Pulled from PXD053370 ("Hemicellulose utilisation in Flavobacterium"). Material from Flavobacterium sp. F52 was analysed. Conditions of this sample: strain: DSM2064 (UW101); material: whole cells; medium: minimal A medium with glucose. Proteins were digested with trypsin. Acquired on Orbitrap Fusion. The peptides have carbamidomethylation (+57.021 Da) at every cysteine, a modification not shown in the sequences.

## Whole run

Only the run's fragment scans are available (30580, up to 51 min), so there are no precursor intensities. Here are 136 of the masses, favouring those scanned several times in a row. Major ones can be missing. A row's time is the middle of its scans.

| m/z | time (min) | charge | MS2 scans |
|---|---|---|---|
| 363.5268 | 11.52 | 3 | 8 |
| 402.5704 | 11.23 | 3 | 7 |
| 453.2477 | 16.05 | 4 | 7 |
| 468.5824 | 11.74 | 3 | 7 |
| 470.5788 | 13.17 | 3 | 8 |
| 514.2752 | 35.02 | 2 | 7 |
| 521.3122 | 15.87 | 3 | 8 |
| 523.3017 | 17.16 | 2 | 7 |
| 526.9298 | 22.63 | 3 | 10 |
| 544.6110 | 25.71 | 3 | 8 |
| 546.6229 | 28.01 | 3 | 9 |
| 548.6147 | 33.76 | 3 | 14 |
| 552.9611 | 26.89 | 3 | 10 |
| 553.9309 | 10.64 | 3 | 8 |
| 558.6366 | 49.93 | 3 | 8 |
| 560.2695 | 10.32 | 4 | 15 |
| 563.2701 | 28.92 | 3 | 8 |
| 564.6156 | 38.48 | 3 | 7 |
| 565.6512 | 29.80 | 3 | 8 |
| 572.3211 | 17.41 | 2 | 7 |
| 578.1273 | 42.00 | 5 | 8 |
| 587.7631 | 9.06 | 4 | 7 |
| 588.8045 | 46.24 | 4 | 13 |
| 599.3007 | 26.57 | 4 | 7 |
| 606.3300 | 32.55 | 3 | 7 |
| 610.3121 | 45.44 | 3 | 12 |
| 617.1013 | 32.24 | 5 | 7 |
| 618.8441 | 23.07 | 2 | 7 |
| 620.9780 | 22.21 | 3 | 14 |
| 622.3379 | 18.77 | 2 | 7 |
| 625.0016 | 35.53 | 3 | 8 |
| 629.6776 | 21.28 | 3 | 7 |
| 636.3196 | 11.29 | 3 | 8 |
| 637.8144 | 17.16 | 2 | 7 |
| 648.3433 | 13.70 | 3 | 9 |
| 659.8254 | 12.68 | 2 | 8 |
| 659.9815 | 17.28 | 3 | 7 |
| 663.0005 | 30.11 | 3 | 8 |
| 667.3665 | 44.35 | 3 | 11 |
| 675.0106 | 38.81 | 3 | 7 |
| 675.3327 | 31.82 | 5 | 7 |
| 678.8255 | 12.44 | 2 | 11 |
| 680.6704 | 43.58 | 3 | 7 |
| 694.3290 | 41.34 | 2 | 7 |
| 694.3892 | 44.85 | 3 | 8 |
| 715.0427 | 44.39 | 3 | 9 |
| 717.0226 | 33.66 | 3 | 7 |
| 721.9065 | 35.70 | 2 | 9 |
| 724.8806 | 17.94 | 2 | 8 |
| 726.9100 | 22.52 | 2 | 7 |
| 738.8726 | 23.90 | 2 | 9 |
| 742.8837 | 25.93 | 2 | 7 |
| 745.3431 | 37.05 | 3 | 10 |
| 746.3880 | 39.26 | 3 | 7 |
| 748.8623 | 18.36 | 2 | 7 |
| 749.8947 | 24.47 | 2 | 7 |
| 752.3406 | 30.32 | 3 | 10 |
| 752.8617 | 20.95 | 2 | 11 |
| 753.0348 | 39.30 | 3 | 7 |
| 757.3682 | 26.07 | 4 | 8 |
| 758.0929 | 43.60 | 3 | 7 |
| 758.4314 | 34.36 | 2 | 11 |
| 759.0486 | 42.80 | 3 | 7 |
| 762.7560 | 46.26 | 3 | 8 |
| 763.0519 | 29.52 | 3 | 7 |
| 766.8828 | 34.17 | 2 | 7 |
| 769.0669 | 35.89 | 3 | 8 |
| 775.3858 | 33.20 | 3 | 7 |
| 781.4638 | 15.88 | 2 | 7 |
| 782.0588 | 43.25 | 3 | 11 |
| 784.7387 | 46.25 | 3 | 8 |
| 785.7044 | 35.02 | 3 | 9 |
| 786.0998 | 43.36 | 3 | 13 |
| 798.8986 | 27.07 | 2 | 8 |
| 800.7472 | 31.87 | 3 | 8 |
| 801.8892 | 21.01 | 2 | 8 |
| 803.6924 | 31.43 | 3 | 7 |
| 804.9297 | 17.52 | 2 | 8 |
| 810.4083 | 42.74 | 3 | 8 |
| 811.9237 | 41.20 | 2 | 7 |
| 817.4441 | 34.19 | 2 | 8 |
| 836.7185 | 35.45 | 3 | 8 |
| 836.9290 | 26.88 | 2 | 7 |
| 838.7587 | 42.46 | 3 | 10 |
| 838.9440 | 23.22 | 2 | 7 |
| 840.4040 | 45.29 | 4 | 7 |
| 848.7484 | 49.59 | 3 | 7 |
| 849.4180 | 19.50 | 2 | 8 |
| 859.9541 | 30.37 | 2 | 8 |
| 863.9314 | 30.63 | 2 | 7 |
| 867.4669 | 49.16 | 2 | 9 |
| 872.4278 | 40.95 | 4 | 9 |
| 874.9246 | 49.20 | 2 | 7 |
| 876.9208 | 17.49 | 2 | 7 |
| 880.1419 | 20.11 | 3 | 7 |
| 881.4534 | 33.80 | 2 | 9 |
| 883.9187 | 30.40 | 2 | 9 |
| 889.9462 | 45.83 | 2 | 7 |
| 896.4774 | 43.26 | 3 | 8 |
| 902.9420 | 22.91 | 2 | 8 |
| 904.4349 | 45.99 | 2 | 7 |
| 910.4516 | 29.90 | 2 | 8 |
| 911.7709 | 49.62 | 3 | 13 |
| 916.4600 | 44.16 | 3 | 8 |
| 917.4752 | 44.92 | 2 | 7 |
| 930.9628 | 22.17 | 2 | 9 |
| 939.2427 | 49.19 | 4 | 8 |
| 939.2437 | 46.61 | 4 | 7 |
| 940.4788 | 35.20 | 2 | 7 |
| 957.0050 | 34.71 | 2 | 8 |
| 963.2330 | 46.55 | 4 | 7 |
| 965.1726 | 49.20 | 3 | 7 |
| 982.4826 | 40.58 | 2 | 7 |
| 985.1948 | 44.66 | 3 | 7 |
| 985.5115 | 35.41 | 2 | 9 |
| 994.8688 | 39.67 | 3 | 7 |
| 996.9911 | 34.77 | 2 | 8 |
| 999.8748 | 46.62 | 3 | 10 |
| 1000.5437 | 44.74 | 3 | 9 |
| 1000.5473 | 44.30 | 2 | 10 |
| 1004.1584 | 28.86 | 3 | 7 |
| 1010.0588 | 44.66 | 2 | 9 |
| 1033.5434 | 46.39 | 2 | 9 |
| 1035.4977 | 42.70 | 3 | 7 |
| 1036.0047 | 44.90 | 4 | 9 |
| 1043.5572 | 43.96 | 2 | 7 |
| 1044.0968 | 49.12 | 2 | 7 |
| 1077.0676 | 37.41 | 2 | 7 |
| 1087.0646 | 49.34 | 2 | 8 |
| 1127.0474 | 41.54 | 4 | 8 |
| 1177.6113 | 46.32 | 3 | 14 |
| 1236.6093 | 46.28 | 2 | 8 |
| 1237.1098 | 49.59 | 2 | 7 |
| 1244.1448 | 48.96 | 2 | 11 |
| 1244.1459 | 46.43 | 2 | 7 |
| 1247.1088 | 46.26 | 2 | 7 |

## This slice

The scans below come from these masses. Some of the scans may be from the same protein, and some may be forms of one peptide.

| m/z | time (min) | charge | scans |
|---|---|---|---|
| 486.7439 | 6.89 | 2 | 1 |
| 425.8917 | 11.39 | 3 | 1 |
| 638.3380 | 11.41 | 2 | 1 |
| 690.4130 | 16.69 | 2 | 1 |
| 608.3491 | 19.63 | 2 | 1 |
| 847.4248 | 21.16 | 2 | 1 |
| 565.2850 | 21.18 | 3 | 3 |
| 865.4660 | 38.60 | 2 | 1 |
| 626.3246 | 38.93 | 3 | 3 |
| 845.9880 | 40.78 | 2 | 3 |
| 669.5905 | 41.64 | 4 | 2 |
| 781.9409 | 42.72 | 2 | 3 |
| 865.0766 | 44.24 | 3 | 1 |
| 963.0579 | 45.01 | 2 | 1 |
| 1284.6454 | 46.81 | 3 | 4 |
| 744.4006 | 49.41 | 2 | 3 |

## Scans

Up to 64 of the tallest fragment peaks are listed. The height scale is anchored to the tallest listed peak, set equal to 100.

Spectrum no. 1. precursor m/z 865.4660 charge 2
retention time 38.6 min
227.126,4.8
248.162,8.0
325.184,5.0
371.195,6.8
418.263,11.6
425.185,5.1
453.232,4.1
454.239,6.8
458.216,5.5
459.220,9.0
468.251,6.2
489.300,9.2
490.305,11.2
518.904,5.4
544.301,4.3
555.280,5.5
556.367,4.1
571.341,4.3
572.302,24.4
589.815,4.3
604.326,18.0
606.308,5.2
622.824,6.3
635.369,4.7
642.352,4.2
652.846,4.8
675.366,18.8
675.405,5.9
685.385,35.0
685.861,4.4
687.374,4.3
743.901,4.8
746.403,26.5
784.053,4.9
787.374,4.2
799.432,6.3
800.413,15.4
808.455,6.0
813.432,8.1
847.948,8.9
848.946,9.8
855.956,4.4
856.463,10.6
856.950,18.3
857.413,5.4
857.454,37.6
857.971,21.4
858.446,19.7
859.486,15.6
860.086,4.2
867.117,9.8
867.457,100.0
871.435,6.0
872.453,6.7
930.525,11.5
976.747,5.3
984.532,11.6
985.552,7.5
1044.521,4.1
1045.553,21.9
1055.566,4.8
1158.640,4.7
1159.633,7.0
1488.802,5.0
Proposed sequence: NKSELIDAIAADAGITK [near certain, 99%]
Interpreted peaks: 248.162 (y2); 418.263 (y4); 489.300 (y5); 604.326 (y6); 675.366 (y7); 746.403 (y8); 859.486 (y9); 930.525 (y10); 1045.553 (y11); 1158.640 (y12); 808.455 (y16++); 459.220 (b4); 572.302 (b5); 685.385 (b6); 800.413 (b7); 871.435 (b8); 984.532 (b9); 1055.566 (b10); 799.432 (y16-H2O++); 555.280 (b5-NH3); 856.463 (prec-H2O++); 856.950 (prec-NH3++)

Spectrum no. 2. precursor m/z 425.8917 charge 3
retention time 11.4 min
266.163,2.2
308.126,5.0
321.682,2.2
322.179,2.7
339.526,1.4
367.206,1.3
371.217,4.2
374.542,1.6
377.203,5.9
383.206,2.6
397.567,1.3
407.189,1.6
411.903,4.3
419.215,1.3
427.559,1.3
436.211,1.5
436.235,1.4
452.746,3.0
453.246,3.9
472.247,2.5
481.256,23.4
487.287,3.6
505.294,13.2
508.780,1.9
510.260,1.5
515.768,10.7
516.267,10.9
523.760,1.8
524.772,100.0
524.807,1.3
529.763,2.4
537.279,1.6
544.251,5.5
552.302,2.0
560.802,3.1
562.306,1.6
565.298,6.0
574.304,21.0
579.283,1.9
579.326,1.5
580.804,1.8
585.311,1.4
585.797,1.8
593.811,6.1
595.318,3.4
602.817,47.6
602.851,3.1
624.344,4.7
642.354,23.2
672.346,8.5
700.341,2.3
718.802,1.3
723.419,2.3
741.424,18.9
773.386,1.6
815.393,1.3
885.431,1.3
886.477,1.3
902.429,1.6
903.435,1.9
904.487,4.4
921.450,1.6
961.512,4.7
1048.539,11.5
Proposed sequence: AGVSGYVHKTEK [near certain, 99%]
Interpreted peaks: 377.203 (y3); 505.294 (y4); 642.354 (y5); 321.682 (y5++); 741.424 (y6); 371.217 (y6++); 904.487 (y7); 452.746 (y7++); 961.512 (y8); 481.256 (y8++); 1048.539 (y9); 524.772 (y9++); 574.304 (y10++); 383.206 (y10+++); 602.817 (y11++); 487.287 (y4-H2O); 624.344 (y5-H2O); 723.419 (y6-H2O); 886.477 (y7-H2O); 472.247 (y8-H2O++); 515.768 (y9-H2O++); 516.267 (y9-NH3++); 565.298 (y10-H2O++); 593.811 (y11-H2O++); 367.206 (HKT internal); 407.189 (VSGY internal)

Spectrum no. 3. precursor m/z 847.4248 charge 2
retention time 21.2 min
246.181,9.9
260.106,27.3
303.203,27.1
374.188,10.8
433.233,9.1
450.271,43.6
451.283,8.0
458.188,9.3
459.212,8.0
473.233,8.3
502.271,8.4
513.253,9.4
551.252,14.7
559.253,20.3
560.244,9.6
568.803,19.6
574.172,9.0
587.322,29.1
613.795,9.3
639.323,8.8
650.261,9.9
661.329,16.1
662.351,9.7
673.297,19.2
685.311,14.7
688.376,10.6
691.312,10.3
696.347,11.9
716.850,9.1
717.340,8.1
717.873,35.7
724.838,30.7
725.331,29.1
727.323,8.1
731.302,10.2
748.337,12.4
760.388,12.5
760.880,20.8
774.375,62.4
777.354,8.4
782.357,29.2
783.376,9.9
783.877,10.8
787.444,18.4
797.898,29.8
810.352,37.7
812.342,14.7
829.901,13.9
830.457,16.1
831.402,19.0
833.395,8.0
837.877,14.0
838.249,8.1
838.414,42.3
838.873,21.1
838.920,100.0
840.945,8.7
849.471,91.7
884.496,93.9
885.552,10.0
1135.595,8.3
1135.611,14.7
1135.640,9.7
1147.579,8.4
Proposed sequence: VCLADNHPVTHFGVK [near certain, 99%]
Interpreted peaks: 246.181 (y2); 303.203 (y3); 450.271 (y4); 587.322 (y5); 688.376 (y6); 787.444 (y7); 884.496 (y8); 1135.595 (y10); 661.329 (y12++); 717.873 (y13++); 797.898 (y14++); 260.106 (b2); 559.253 (b5); 673.297 (b6); 810.352 (b7); 724.838 (b13++); 774.375 (b14++); 502.271 (y9-H2O++); 613.795 (b11-H2O++); 782.357 (a7); 838.414 (prec-H2O++); 838.920 (prec-NH3++); 639.323 (PVTHFG internal)

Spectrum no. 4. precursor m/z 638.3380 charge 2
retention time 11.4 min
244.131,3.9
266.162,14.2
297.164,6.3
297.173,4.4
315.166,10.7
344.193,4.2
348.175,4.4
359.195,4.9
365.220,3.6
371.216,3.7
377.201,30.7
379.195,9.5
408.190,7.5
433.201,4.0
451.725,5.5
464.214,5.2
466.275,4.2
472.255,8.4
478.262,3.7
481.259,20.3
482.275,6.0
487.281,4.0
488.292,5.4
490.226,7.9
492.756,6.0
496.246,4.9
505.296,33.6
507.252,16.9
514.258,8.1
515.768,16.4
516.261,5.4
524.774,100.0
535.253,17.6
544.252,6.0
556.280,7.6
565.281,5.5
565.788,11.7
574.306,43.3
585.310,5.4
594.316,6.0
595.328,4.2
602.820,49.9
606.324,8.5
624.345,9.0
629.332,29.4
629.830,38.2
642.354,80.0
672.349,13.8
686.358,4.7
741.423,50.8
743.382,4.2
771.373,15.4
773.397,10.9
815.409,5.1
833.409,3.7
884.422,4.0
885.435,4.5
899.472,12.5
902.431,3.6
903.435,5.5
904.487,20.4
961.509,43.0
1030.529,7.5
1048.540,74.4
The same neutral mass as scan 2, in a different charge state and at about the same time. The peaks in common include scan 2's y6++, y7, y8, y8++, y9, y9++, y10++ and y11++.
Proposed sequence: AGVSGYVHKTEK [near certain, 99%]
Interpreted peaks: 377.201 (y3); 505.296 (y4); 642.354 (y5); 741.423 (y6); 371.216 (y6++); 904.487 (y7); 961.509 (y8); 481.259 (y8++); 1048.540 (y9); 524.774 (y9++); 574.306 (y10++); 602.820 (y11++); 315.166 (b4); 535.253 (b6); 771.373 (b8); 899.472 (b9); 565.281 (b11++); 359.195 (y3-H2O); 487.281 (y4-H2O); 624.345 (y5-H2O); 472.255 (y8-H2O++); 1030.529 (y9-H2O); 515.768 (y9-H2O++); 516.261 (y9-NH3++); 565.788 (y10-NH3++); 556.280 (b11-H2O++); 507.252 (a6); 743.382 (a8); 629.332 (prec-H2O++); 629.830 (prec-NH3++); 244.131 (GVS internal); 266.162 (HK internal); 466.275 (VHKT internal)

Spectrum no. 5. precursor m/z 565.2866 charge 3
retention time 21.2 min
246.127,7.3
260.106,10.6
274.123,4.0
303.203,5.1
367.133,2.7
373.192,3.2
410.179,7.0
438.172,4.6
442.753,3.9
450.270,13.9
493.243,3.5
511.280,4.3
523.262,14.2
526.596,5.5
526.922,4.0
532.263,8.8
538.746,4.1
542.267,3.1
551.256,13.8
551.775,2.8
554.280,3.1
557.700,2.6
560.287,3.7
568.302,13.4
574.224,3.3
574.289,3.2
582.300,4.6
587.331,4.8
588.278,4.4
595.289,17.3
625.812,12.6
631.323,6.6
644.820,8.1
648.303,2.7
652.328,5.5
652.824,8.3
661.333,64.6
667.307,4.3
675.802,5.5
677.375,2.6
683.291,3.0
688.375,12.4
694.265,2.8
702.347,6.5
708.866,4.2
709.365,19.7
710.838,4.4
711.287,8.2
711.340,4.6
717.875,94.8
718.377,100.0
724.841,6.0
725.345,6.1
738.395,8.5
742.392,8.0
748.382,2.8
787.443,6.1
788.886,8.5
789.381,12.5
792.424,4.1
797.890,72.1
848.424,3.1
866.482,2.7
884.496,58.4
The same neutral mass as scan 3, in a different charge state and at about the same time. The peaks in common include that scan's y4, y5, y6, y7, y8, y12++, y13++ and y14++.
Proposed sequence: VCLADNHPVTHFGVK [near certain, 99%]
Interpreted peaks: 303.203 (y3); 450.270 (y4); 587.331 (y5); 688.375 (y6); 787.443 (y7); 884.496 (y8); 442.753 (y8++); 511.280 (y9++); 568.302 (y10++); 625.812 (y11++); 661.333 (y12++); 717.875 (y13++); 797.890 (y14++); 532.263 (y14+++); 260.106 (b2); 373.192 (b3); 724.841 (b13++); 866.482 (y8-H2O); 652.328 (y12-H2O++); 652.824 (y12-NH3++); 708.866 (y13-H2O++); 709.365 (y13-NH3++); 788.886 (y14-H2O++); 789.381 (y14-NH3++); 246.127 (CL-CO internal); 274.123 (CL internal); 367.133 (DNH internal); 438.172 (ADNH internal); 582.300 (PVTHF internal); 718.377 (y13++ M+1); 725.345 (b13++ M+1)

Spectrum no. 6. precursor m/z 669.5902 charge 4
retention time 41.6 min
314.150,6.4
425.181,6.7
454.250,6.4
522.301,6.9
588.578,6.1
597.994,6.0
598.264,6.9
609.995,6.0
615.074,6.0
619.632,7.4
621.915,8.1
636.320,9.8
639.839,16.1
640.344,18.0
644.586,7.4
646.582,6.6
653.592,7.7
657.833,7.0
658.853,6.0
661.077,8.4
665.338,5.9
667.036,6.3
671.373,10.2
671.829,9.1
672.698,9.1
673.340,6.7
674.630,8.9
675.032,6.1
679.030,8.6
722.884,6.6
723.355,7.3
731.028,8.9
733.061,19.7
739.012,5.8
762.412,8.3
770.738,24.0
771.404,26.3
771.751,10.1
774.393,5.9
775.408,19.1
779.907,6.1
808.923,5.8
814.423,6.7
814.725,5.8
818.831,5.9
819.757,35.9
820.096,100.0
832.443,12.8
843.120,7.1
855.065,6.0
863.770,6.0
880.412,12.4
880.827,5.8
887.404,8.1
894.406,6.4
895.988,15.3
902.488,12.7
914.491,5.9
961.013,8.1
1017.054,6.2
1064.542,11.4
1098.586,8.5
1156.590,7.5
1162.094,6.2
Proposed sequence: SMFNYLEKLDGVTLYFNHEVKK [very likely, 90%]
Interpreted peaks: 1064.542 (y8); 639.839 (y10++); 775.408 (y13++); 895.988 (y15++); 1017.054 (y17++); 1098.586 (y18++); 770.738 (y19+++); 819.757 (y20+++); 615.074 (y20++++); 665.338 (prec-NH3++++); 425.181 (FNY internal); 640.344 (y10++ M+1); 820.096 (y20+++ M+1)

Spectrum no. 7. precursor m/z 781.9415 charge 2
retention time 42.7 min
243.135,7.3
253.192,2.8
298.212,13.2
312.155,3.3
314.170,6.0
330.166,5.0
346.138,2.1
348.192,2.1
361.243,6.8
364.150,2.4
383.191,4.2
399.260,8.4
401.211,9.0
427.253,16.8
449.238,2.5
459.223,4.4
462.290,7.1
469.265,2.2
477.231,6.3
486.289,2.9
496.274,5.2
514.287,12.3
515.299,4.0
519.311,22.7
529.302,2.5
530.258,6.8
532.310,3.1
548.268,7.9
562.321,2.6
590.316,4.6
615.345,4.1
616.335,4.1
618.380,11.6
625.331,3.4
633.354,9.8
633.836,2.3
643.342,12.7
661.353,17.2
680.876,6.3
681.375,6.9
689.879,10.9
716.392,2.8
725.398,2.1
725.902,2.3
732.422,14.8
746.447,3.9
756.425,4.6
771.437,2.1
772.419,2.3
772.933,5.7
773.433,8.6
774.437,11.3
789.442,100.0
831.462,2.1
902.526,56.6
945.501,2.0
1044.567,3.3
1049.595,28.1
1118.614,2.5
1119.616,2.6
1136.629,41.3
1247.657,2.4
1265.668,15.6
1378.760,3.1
Proposed sequence: LALESFLGNVGTTLK [near certain, 99%]
Interpreted peaks: 361.243 (y3); 462.290 (y4); 519.311 (y5); 618.380 (y6); 732.422 (y7); 789.442 (y8); 902.526 (y9); 1049.595 (y10); 1136.629 (y11); 1265.668 (y12); 1378.760 (y13); 689.879 (y13++); 725.398 (y14++); 298.212 (b3); 427.253 (b4); 514.287 (b5); 661.353 (b6); 774.437 (b7); 831.462 (b8); 945.501 (b9); 1044.567 (b10); 771.437 (y8-H2O); 772.419 (y8-NH3); 1118.614 (y11-H2O); 1247.657 (y12-H2O); 680.876 (y13-H2O++); 716.392 (y14-H2O++); 496.274 (b5-H2O); 643.342 (b6-H2O); 756.425 (b7-H2O); 399.260 (a4); 486.289 (a5); 633.354 (a6); 746.447 (a7); 772.933 (prec-H2O++); 773.433 (prec-NH3++); 312.155 (LES-H2O internal); 314.170 (ALE internal); 330.166 (LES internal); 346.138 (ESF-H2O internal); 348.192 (SFL internal); 364.150 (ESF internal); 477.231 (LESF internal); 681.375 (y13-H2O++ M+1); 725.902 (y14++ M+1); 1119.616 (y11-H2O M+1)

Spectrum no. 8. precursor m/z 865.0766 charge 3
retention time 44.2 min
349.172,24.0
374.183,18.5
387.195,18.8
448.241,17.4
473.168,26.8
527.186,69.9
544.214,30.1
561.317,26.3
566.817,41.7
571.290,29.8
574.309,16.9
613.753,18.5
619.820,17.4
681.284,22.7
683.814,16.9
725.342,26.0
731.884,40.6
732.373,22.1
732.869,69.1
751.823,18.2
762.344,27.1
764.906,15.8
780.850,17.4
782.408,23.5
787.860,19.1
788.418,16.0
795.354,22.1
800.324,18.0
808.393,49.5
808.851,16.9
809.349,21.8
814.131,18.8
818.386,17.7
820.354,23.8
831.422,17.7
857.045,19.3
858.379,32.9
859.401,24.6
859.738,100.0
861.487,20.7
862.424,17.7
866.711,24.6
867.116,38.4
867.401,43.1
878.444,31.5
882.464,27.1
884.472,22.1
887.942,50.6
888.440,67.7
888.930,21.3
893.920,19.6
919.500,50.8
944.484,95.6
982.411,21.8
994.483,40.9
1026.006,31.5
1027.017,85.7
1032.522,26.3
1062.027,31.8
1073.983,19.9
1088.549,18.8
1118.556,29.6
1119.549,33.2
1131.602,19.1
Proposed sequence: not identified

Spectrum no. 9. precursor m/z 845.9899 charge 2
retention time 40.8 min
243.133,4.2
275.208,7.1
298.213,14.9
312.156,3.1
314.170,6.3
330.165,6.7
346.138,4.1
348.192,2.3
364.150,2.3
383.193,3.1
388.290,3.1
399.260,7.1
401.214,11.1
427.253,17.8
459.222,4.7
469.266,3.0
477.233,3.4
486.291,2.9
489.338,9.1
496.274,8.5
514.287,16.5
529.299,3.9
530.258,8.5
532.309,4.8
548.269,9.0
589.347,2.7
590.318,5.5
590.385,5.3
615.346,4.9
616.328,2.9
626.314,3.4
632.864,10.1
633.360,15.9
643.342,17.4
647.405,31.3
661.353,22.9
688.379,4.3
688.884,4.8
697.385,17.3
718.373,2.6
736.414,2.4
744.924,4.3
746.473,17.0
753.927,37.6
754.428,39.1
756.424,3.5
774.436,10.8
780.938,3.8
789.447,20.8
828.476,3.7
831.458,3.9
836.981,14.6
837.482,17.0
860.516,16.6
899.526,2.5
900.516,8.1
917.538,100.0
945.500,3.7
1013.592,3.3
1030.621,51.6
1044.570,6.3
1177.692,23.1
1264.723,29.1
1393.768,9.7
Against scan 7, this peptide measures about 128.10 Da heavier. Shared peaks include that scan's b3, b4, b5, b6, b7, b8, b9 and b10. Moved by the same mass: that scan's y3 to 489.338 (y4 here), y4 to 590.385 (y5 here), y5 to 647.405 (y6 here), y6 to 746.473 (y7 here), y7 to 860.516 (y8 here).
Proposed sequence: LALESFLGNVGTTLKK [near certain, 99%]
Interpreted peaks: 275.208 (y2); 388.290 (y3); 489.338 (y4); 590.385 (y5); 647.405 (y6); 746.473 (y7); 860.516 (y8); 917.538 (y9); 1030.621 (y10); 1177.692 (y11); 589.347 (y11++); 1264.723 (y12); 632.864 (y12++); 1393.768 (y13); 697.385 (y13++); 753.927 (y14++); 789.447 (y15++); 298.213 (b3); 427.253 (b4); 514.287 (b5); 661.353 (b6); 774.436 (b7); 831.458 (b8); 945.500 (b9); 1044.570 (b10); 899.526 (y9-H2O); 900.516 (y9-NH3); 1013.592 (y10-NH3); 688.379 (y13-H2O++); 744.924 (y14-H2O++); 780.938 (y15-NH3++); 496.274 (b5-H2O); 643.342 (b6-H2O); 756.424 (b7-H2O); 399.260 (a4); 486.291 (a5); 633.360 (a6); 836.981 (prec-H2O++); 837.482 (prec-NH3++); 243.133 (LE internal); 312.156 (LES-H2O internal); 314.170 (ALE internal); 330.165 (LES internal); 346.138 (ESF-H2O internal); 348.192 (SFL internal); 364.150 (ESF internal); 477.233 (LESF internal); 688.884 (y13-H2O++ M+1); 754.428 (y14++ M+1)

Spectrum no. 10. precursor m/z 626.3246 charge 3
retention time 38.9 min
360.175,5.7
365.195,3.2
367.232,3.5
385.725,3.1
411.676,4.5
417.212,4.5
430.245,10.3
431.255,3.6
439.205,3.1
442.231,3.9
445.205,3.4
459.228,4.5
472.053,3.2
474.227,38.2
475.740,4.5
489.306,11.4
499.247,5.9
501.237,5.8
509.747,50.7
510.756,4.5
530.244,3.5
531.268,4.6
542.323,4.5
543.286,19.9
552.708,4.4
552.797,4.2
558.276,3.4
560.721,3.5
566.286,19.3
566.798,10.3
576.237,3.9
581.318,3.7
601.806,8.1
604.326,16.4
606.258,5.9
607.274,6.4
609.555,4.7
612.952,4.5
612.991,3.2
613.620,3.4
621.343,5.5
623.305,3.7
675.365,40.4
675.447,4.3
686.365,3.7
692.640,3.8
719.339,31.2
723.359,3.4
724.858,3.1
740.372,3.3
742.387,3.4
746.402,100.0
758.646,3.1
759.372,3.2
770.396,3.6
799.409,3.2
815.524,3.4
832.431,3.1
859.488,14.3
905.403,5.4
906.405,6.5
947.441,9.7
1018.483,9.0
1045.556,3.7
Relative to scan 1, this peptide measures about 147.03 Da heavier. Shared peaks include that scan's y5, y6, y7, y8, y9 and y11. Moved by the same mass: scan 1's b4 to 606.258 (b5 here), b5 to 719.339 (b6 here), b6 to 832.431 (b7 here), b7 to 947.441 (b8 here), b8 to 1018.483 (b9 here).
Proposed sequence: M(ox)NKSELIDAIAADAGITK [near certain, 99%]
Interpreted peaks: 489.306 (y5); 604.326 (y6); 675.365 (y7); 746.402 (y8); 859.488 (y9); 430.245 (y9++); 1045.556 (y11); 606.258 (b5); 719.339 (b6); 360.175 (b6++); 832.431 (b7); 947.441 (b8); 474.227 (b8++); 1018.483 (b9); 509.747 (b9++); 566.286 (b10++); 601.806 (b11++); 365.195 (y8-NH3++); 501.237 (b9-NH3++)

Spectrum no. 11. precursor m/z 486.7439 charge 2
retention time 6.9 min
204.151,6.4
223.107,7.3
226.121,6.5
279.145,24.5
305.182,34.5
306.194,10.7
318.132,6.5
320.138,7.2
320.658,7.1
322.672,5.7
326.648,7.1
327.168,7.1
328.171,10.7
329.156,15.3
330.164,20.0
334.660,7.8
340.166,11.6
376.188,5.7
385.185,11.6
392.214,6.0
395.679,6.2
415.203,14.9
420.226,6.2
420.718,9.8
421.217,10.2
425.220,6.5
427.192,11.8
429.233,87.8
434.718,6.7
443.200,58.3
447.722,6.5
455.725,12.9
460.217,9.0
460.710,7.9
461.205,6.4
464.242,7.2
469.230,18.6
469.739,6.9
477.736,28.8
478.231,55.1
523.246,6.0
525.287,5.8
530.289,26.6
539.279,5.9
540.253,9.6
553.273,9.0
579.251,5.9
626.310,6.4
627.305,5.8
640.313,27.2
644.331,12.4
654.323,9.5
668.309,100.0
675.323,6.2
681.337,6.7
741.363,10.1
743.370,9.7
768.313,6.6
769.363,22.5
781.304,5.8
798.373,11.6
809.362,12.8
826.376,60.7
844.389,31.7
Proposed sequence: DGRNPQTGK [near certain, 99%]
Interpreted peaks: 305.182 (y3); 530.289 (y5); 644.331 (y6); 322.672 (y6++); 429.233 (y8++); 329.156 (b3); 443.200 (b4); 540.253 (b5); 668.309 (b6); 334.660 (b6++); 769.363 (b7); 385.185 (b7++); 826.376 (b8); 627.305 (y6-NH3); 392.214 (y7-NH3++); 420.226 (y8-H2O++); 420.718 (y8-NH3++); 809.362 (b8-NH3); 415.203 (a4); 640.313 (a6); 741.363 (a7); 477.736 (prec-H2O++); 478.231 (prec-NH3++); 226.121 (PQ internal); 327.168 (PQT internal); 328.171 (GRN internal); 421.217 (y8-NH3++ M+1)

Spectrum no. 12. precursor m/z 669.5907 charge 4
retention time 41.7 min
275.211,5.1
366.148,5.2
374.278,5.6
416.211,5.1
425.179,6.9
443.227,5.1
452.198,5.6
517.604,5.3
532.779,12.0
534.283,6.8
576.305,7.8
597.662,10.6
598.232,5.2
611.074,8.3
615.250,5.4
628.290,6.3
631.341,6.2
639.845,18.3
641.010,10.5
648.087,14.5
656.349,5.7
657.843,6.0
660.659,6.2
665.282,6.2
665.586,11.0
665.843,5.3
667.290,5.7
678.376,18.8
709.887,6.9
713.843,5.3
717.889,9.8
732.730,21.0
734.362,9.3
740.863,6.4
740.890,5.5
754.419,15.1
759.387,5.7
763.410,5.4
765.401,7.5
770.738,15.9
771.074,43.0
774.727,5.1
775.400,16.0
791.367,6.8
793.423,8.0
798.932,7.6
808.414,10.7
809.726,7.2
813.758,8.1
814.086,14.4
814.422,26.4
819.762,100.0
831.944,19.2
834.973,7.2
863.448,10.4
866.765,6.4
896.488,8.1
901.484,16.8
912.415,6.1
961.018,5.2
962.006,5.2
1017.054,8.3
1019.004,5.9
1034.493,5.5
The same precursor as scan 6 and at about the same time. The peaks in common include that scan's y10++, y13++, y17++, y19+++ and y20+++.
Proposed sequence: SMFNYLEKLDGVTLYFNHEVKK [near certain, 99%]
Interpreted peaks: 275.211 (y2); 374.278 (y3); 754.419 (y6); 901.484 (y7); 532.779 (y8++); 639.845 (y10++); 717.889 (y12++); 775.400 (y13++); 831.944 (y14++); 597.662 (y15+++); 1017.054 (y17++); 678.376 (y17+++); 732.730 (y18+++); 770.738 (y19+++); 819.762 (y20+++); 863.448 (y21+++); 366.148 (b3); 631.341 (y10-NH3++); 740.863 (b13-H2O++); 425.179 (FNY internal); 771.074 (y19+++ M+1)

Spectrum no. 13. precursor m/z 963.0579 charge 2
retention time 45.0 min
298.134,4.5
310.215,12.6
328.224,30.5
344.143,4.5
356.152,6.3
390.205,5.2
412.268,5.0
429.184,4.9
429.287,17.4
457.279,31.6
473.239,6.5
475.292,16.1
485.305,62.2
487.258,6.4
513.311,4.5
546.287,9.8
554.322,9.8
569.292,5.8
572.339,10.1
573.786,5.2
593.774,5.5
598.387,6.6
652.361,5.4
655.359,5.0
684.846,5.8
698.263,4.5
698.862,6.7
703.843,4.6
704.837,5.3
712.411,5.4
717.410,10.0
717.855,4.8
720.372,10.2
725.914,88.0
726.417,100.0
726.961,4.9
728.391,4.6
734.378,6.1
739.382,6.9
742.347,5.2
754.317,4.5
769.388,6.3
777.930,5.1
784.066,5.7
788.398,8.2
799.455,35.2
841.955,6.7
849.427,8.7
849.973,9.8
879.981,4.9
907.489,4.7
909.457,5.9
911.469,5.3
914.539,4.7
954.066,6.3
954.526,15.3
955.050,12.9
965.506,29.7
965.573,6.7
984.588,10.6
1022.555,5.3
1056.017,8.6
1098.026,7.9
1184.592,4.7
Proposed sequence: LITFPIEQAISNIPQLK [very likely, 90%]
Interpreted peaks: 485.305 (y4); 598.387 (y5); 799.455 (y7); 725.914 (y13++); 849.973 (y15++); 328.224 (b3); 475.292 (b4); 572.339 (b5); 965.573 (y9-H2O); 717.410 (y13-NH3++); 310.215 (b3-H2O); 457.279 (b4-H2O); 954.066 (prec-H2O++); 652.361 (PIEQAI internal); 726.417 (y13++ M+1)

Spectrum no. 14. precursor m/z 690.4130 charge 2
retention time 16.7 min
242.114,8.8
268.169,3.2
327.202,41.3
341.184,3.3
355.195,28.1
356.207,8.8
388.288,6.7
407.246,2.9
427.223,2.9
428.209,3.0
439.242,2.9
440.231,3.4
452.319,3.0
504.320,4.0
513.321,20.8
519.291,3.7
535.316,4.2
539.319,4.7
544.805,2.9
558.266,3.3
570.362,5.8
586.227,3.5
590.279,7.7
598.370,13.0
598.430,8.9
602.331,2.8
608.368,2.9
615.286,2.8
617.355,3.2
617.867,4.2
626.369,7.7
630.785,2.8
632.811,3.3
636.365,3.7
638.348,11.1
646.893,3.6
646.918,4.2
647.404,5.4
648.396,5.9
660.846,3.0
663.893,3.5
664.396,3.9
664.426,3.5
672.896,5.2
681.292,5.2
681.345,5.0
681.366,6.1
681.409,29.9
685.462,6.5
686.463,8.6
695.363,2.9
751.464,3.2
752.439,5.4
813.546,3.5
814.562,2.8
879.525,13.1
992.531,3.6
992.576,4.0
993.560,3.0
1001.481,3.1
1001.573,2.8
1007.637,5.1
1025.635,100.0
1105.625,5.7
Proposed sequence: SPGIPDKSPIIKK [near certain, 99%]
Interpreted peaks: 388.288 (y3); 598.430 (y5); 685.462 (y6); 813.546 (y7); 1025.635 (y9); 513.321 (y9++); 598.370 (y11++); 646.893 (y12++); 242.114 (b3); 355.195 (b4); 695.363 (b7); 440.231 (b9++); 992.531 (b10); 1105.625 (b11); 617.355 (b12++); 1007.637 (y9-H2O); 504.320 (y9-H2O++); 544.805 (b11-NH3++); 608.368 (b12-H2O++); 327.202 (a4); 681.409 (prec-H2O++); 428.209 (PDKS internal); 452.319 (PIIK internal); 638.348 (PDKSPI internal)

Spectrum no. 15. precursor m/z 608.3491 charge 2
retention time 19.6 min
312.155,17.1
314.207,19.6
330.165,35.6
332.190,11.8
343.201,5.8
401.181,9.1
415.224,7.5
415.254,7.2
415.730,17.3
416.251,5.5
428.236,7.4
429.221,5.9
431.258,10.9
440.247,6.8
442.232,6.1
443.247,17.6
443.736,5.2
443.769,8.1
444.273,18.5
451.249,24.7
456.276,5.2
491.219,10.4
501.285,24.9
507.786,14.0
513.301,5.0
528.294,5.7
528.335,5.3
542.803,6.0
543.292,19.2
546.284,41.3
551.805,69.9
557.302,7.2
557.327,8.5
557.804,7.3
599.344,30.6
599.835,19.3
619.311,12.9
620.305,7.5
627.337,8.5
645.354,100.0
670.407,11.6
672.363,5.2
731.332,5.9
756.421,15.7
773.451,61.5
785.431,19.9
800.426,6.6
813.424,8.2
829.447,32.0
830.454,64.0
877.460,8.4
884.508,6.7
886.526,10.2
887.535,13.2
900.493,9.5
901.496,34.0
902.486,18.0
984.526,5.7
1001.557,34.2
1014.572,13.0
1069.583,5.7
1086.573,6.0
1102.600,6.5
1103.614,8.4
Proposed sequence: ITDLKVDVNAK [near certain, 99%]
Interpreted peaks: 332.190 (y3); 431.258 (y4); 546.284 (y5); 645.354 (y6); 773.451 (y7); 886.526 (y8); 443.769 (y8++); 1001.557 (y9); 501.285 (y9++); 1102.600 (y10); 551.805 (y10++); 330.165 (b3); 443.247 (b4); 670.407 (b6); 785.431 (b7); 884.508 (b8); 1069.583 (b10); 627.337 (y6-H2O); 756.421 (y7-NH3); 984.526 (y9-NH3); 542.803 (y10-H2O++); 543.292 (y10-NH3++); 312.155 (b3-H2O); 415.254 (a4); 599.344 (prec-H2O++); 599.835 (prec-NH3++); 456.276 (DLKV internal)

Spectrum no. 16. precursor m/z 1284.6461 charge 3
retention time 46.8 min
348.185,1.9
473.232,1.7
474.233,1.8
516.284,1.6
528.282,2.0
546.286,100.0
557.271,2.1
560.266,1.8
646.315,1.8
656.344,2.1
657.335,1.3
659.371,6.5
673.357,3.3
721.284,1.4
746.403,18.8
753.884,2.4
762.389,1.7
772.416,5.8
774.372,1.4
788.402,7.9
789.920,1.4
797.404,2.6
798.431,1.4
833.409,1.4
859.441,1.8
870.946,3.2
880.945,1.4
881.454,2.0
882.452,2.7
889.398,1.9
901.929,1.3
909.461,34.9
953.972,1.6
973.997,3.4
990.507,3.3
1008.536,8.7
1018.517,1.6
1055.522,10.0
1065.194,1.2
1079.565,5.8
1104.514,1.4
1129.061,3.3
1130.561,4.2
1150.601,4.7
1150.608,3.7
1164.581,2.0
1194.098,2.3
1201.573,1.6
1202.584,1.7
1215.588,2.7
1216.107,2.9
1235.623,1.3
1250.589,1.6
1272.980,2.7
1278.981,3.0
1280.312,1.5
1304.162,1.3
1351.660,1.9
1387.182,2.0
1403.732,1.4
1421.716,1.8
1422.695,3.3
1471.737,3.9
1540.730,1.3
Proposed sequence: unknown

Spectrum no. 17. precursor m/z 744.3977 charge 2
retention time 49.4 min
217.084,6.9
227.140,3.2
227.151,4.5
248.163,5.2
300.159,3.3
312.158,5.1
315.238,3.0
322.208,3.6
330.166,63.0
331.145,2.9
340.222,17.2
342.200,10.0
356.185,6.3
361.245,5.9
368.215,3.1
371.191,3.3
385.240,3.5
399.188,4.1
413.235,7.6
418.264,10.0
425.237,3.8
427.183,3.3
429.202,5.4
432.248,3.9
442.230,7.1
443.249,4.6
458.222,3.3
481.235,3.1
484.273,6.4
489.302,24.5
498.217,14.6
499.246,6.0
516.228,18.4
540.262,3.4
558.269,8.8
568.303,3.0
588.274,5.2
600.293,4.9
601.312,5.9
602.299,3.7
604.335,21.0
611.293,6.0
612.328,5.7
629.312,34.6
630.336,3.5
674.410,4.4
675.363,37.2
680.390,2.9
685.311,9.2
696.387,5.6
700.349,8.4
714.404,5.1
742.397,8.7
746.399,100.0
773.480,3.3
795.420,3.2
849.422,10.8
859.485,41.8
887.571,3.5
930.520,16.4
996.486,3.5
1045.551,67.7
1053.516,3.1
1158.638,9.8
Compared with scan 1, this peptide measures about 242.14 Da lighter. The peaks in common include scan 1's y5, y6, y7, y8, y9, y10, y11 and y12. Shifted by that mass: scan 1's b4 to 217.084 (b2 here), b5 to 330.166 (b3 here), b6 to 443.249 (b4 here), b7 to 558.269 (b5 here), b8 to 629.312 (b6 here).
Proposed sequence: SELIDAIAADAGITK [near certain, 99%]
Interpreted peaks: 248.163 (y2); 361.245 (y3); 418.264 (y4); 489.302 (y5); 604.335 (y6); 675.363 (y7); 746.399 (y8); 859.485 (y9); 930.520 (y10); 1045.551 (y11); 1158.638 (y12); 217.084 (b2); 330.166 (b3); 443.249 (b4); 558.269 (b5); 629.312 (b6); 742.397 (b7); 312.158 (b3-H2O); 425.237 (b4-H2O); 540.262 (b5-H2O); 611.293 (b6-H2O); 795.420 (b8-H2O); 714.404 (a7); 342.200 (LID internal); 371.191 (DAIA internal); 413.235 (LIDA internal)

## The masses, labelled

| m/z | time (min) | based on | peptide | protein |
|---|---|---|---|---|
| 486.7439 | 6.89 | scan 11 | DGRNPQTGK | hupB |
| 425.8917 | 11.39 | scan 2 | AGVSGYVHKTEK | Transcriptional regulator (A0A1G5KC42) |
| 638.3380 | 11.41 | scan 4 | AGVSGYVHKTEK | Transcriptional regulator (A0A1G5KC42) |
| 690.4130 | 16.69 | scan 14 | SPGIPDKSPIIKK | - |
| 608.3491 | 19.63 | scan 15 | ITDLKVDVNAK | - |
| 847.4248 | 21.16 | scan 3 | VCLADNHPVTHFGVK | Transcriptional regulator (A0A1G5KC42) |
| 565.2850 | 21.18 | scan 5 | VCLADNHPVTHFGVK | Transcriptional regulator (A0A1G5KC42) |
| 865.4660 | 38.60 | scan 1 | NKSELIDAIAADAGITK | hupB |
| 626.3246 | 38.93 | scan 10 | M(ox)NKSELIDAIAADAGITK | hupB |
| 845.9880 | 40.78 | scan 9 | LALESFLGNVGTTLKK | hupB |
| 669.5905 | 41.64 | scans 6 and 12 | SMFNYLEKLDGVTLYFNHEVKK | - |
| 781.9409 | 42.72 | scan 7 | LALESFLGNVGTTLK | hupB |
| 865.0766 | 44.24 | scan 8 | unknown | - |
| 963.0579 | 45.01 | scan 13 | LITFPIEQAISNIPQLK | - |
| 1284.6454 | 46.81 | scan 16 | unknown | - |
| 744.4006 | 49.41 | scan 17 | SELIDAIAADAGITK | hupB |

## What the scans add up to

- Scans 1, 7, 9, 10, 11 and 17: 6 peptides of DNA-binding protein HU-beta (hupB, A0A1G5JGU9, Flavobacterium anhuiense). These scans cover residues 1-18, 23-38 and 59-67 of its 90 residues.
- Scans 2, 3, 4 and 5: 2 peptides of Transcriptional regulator (BB050_00821, A0A1G5KC42, Flavobacterium anhuiense). These scans cover residues 4-18 and 96-107 of its 209 residues.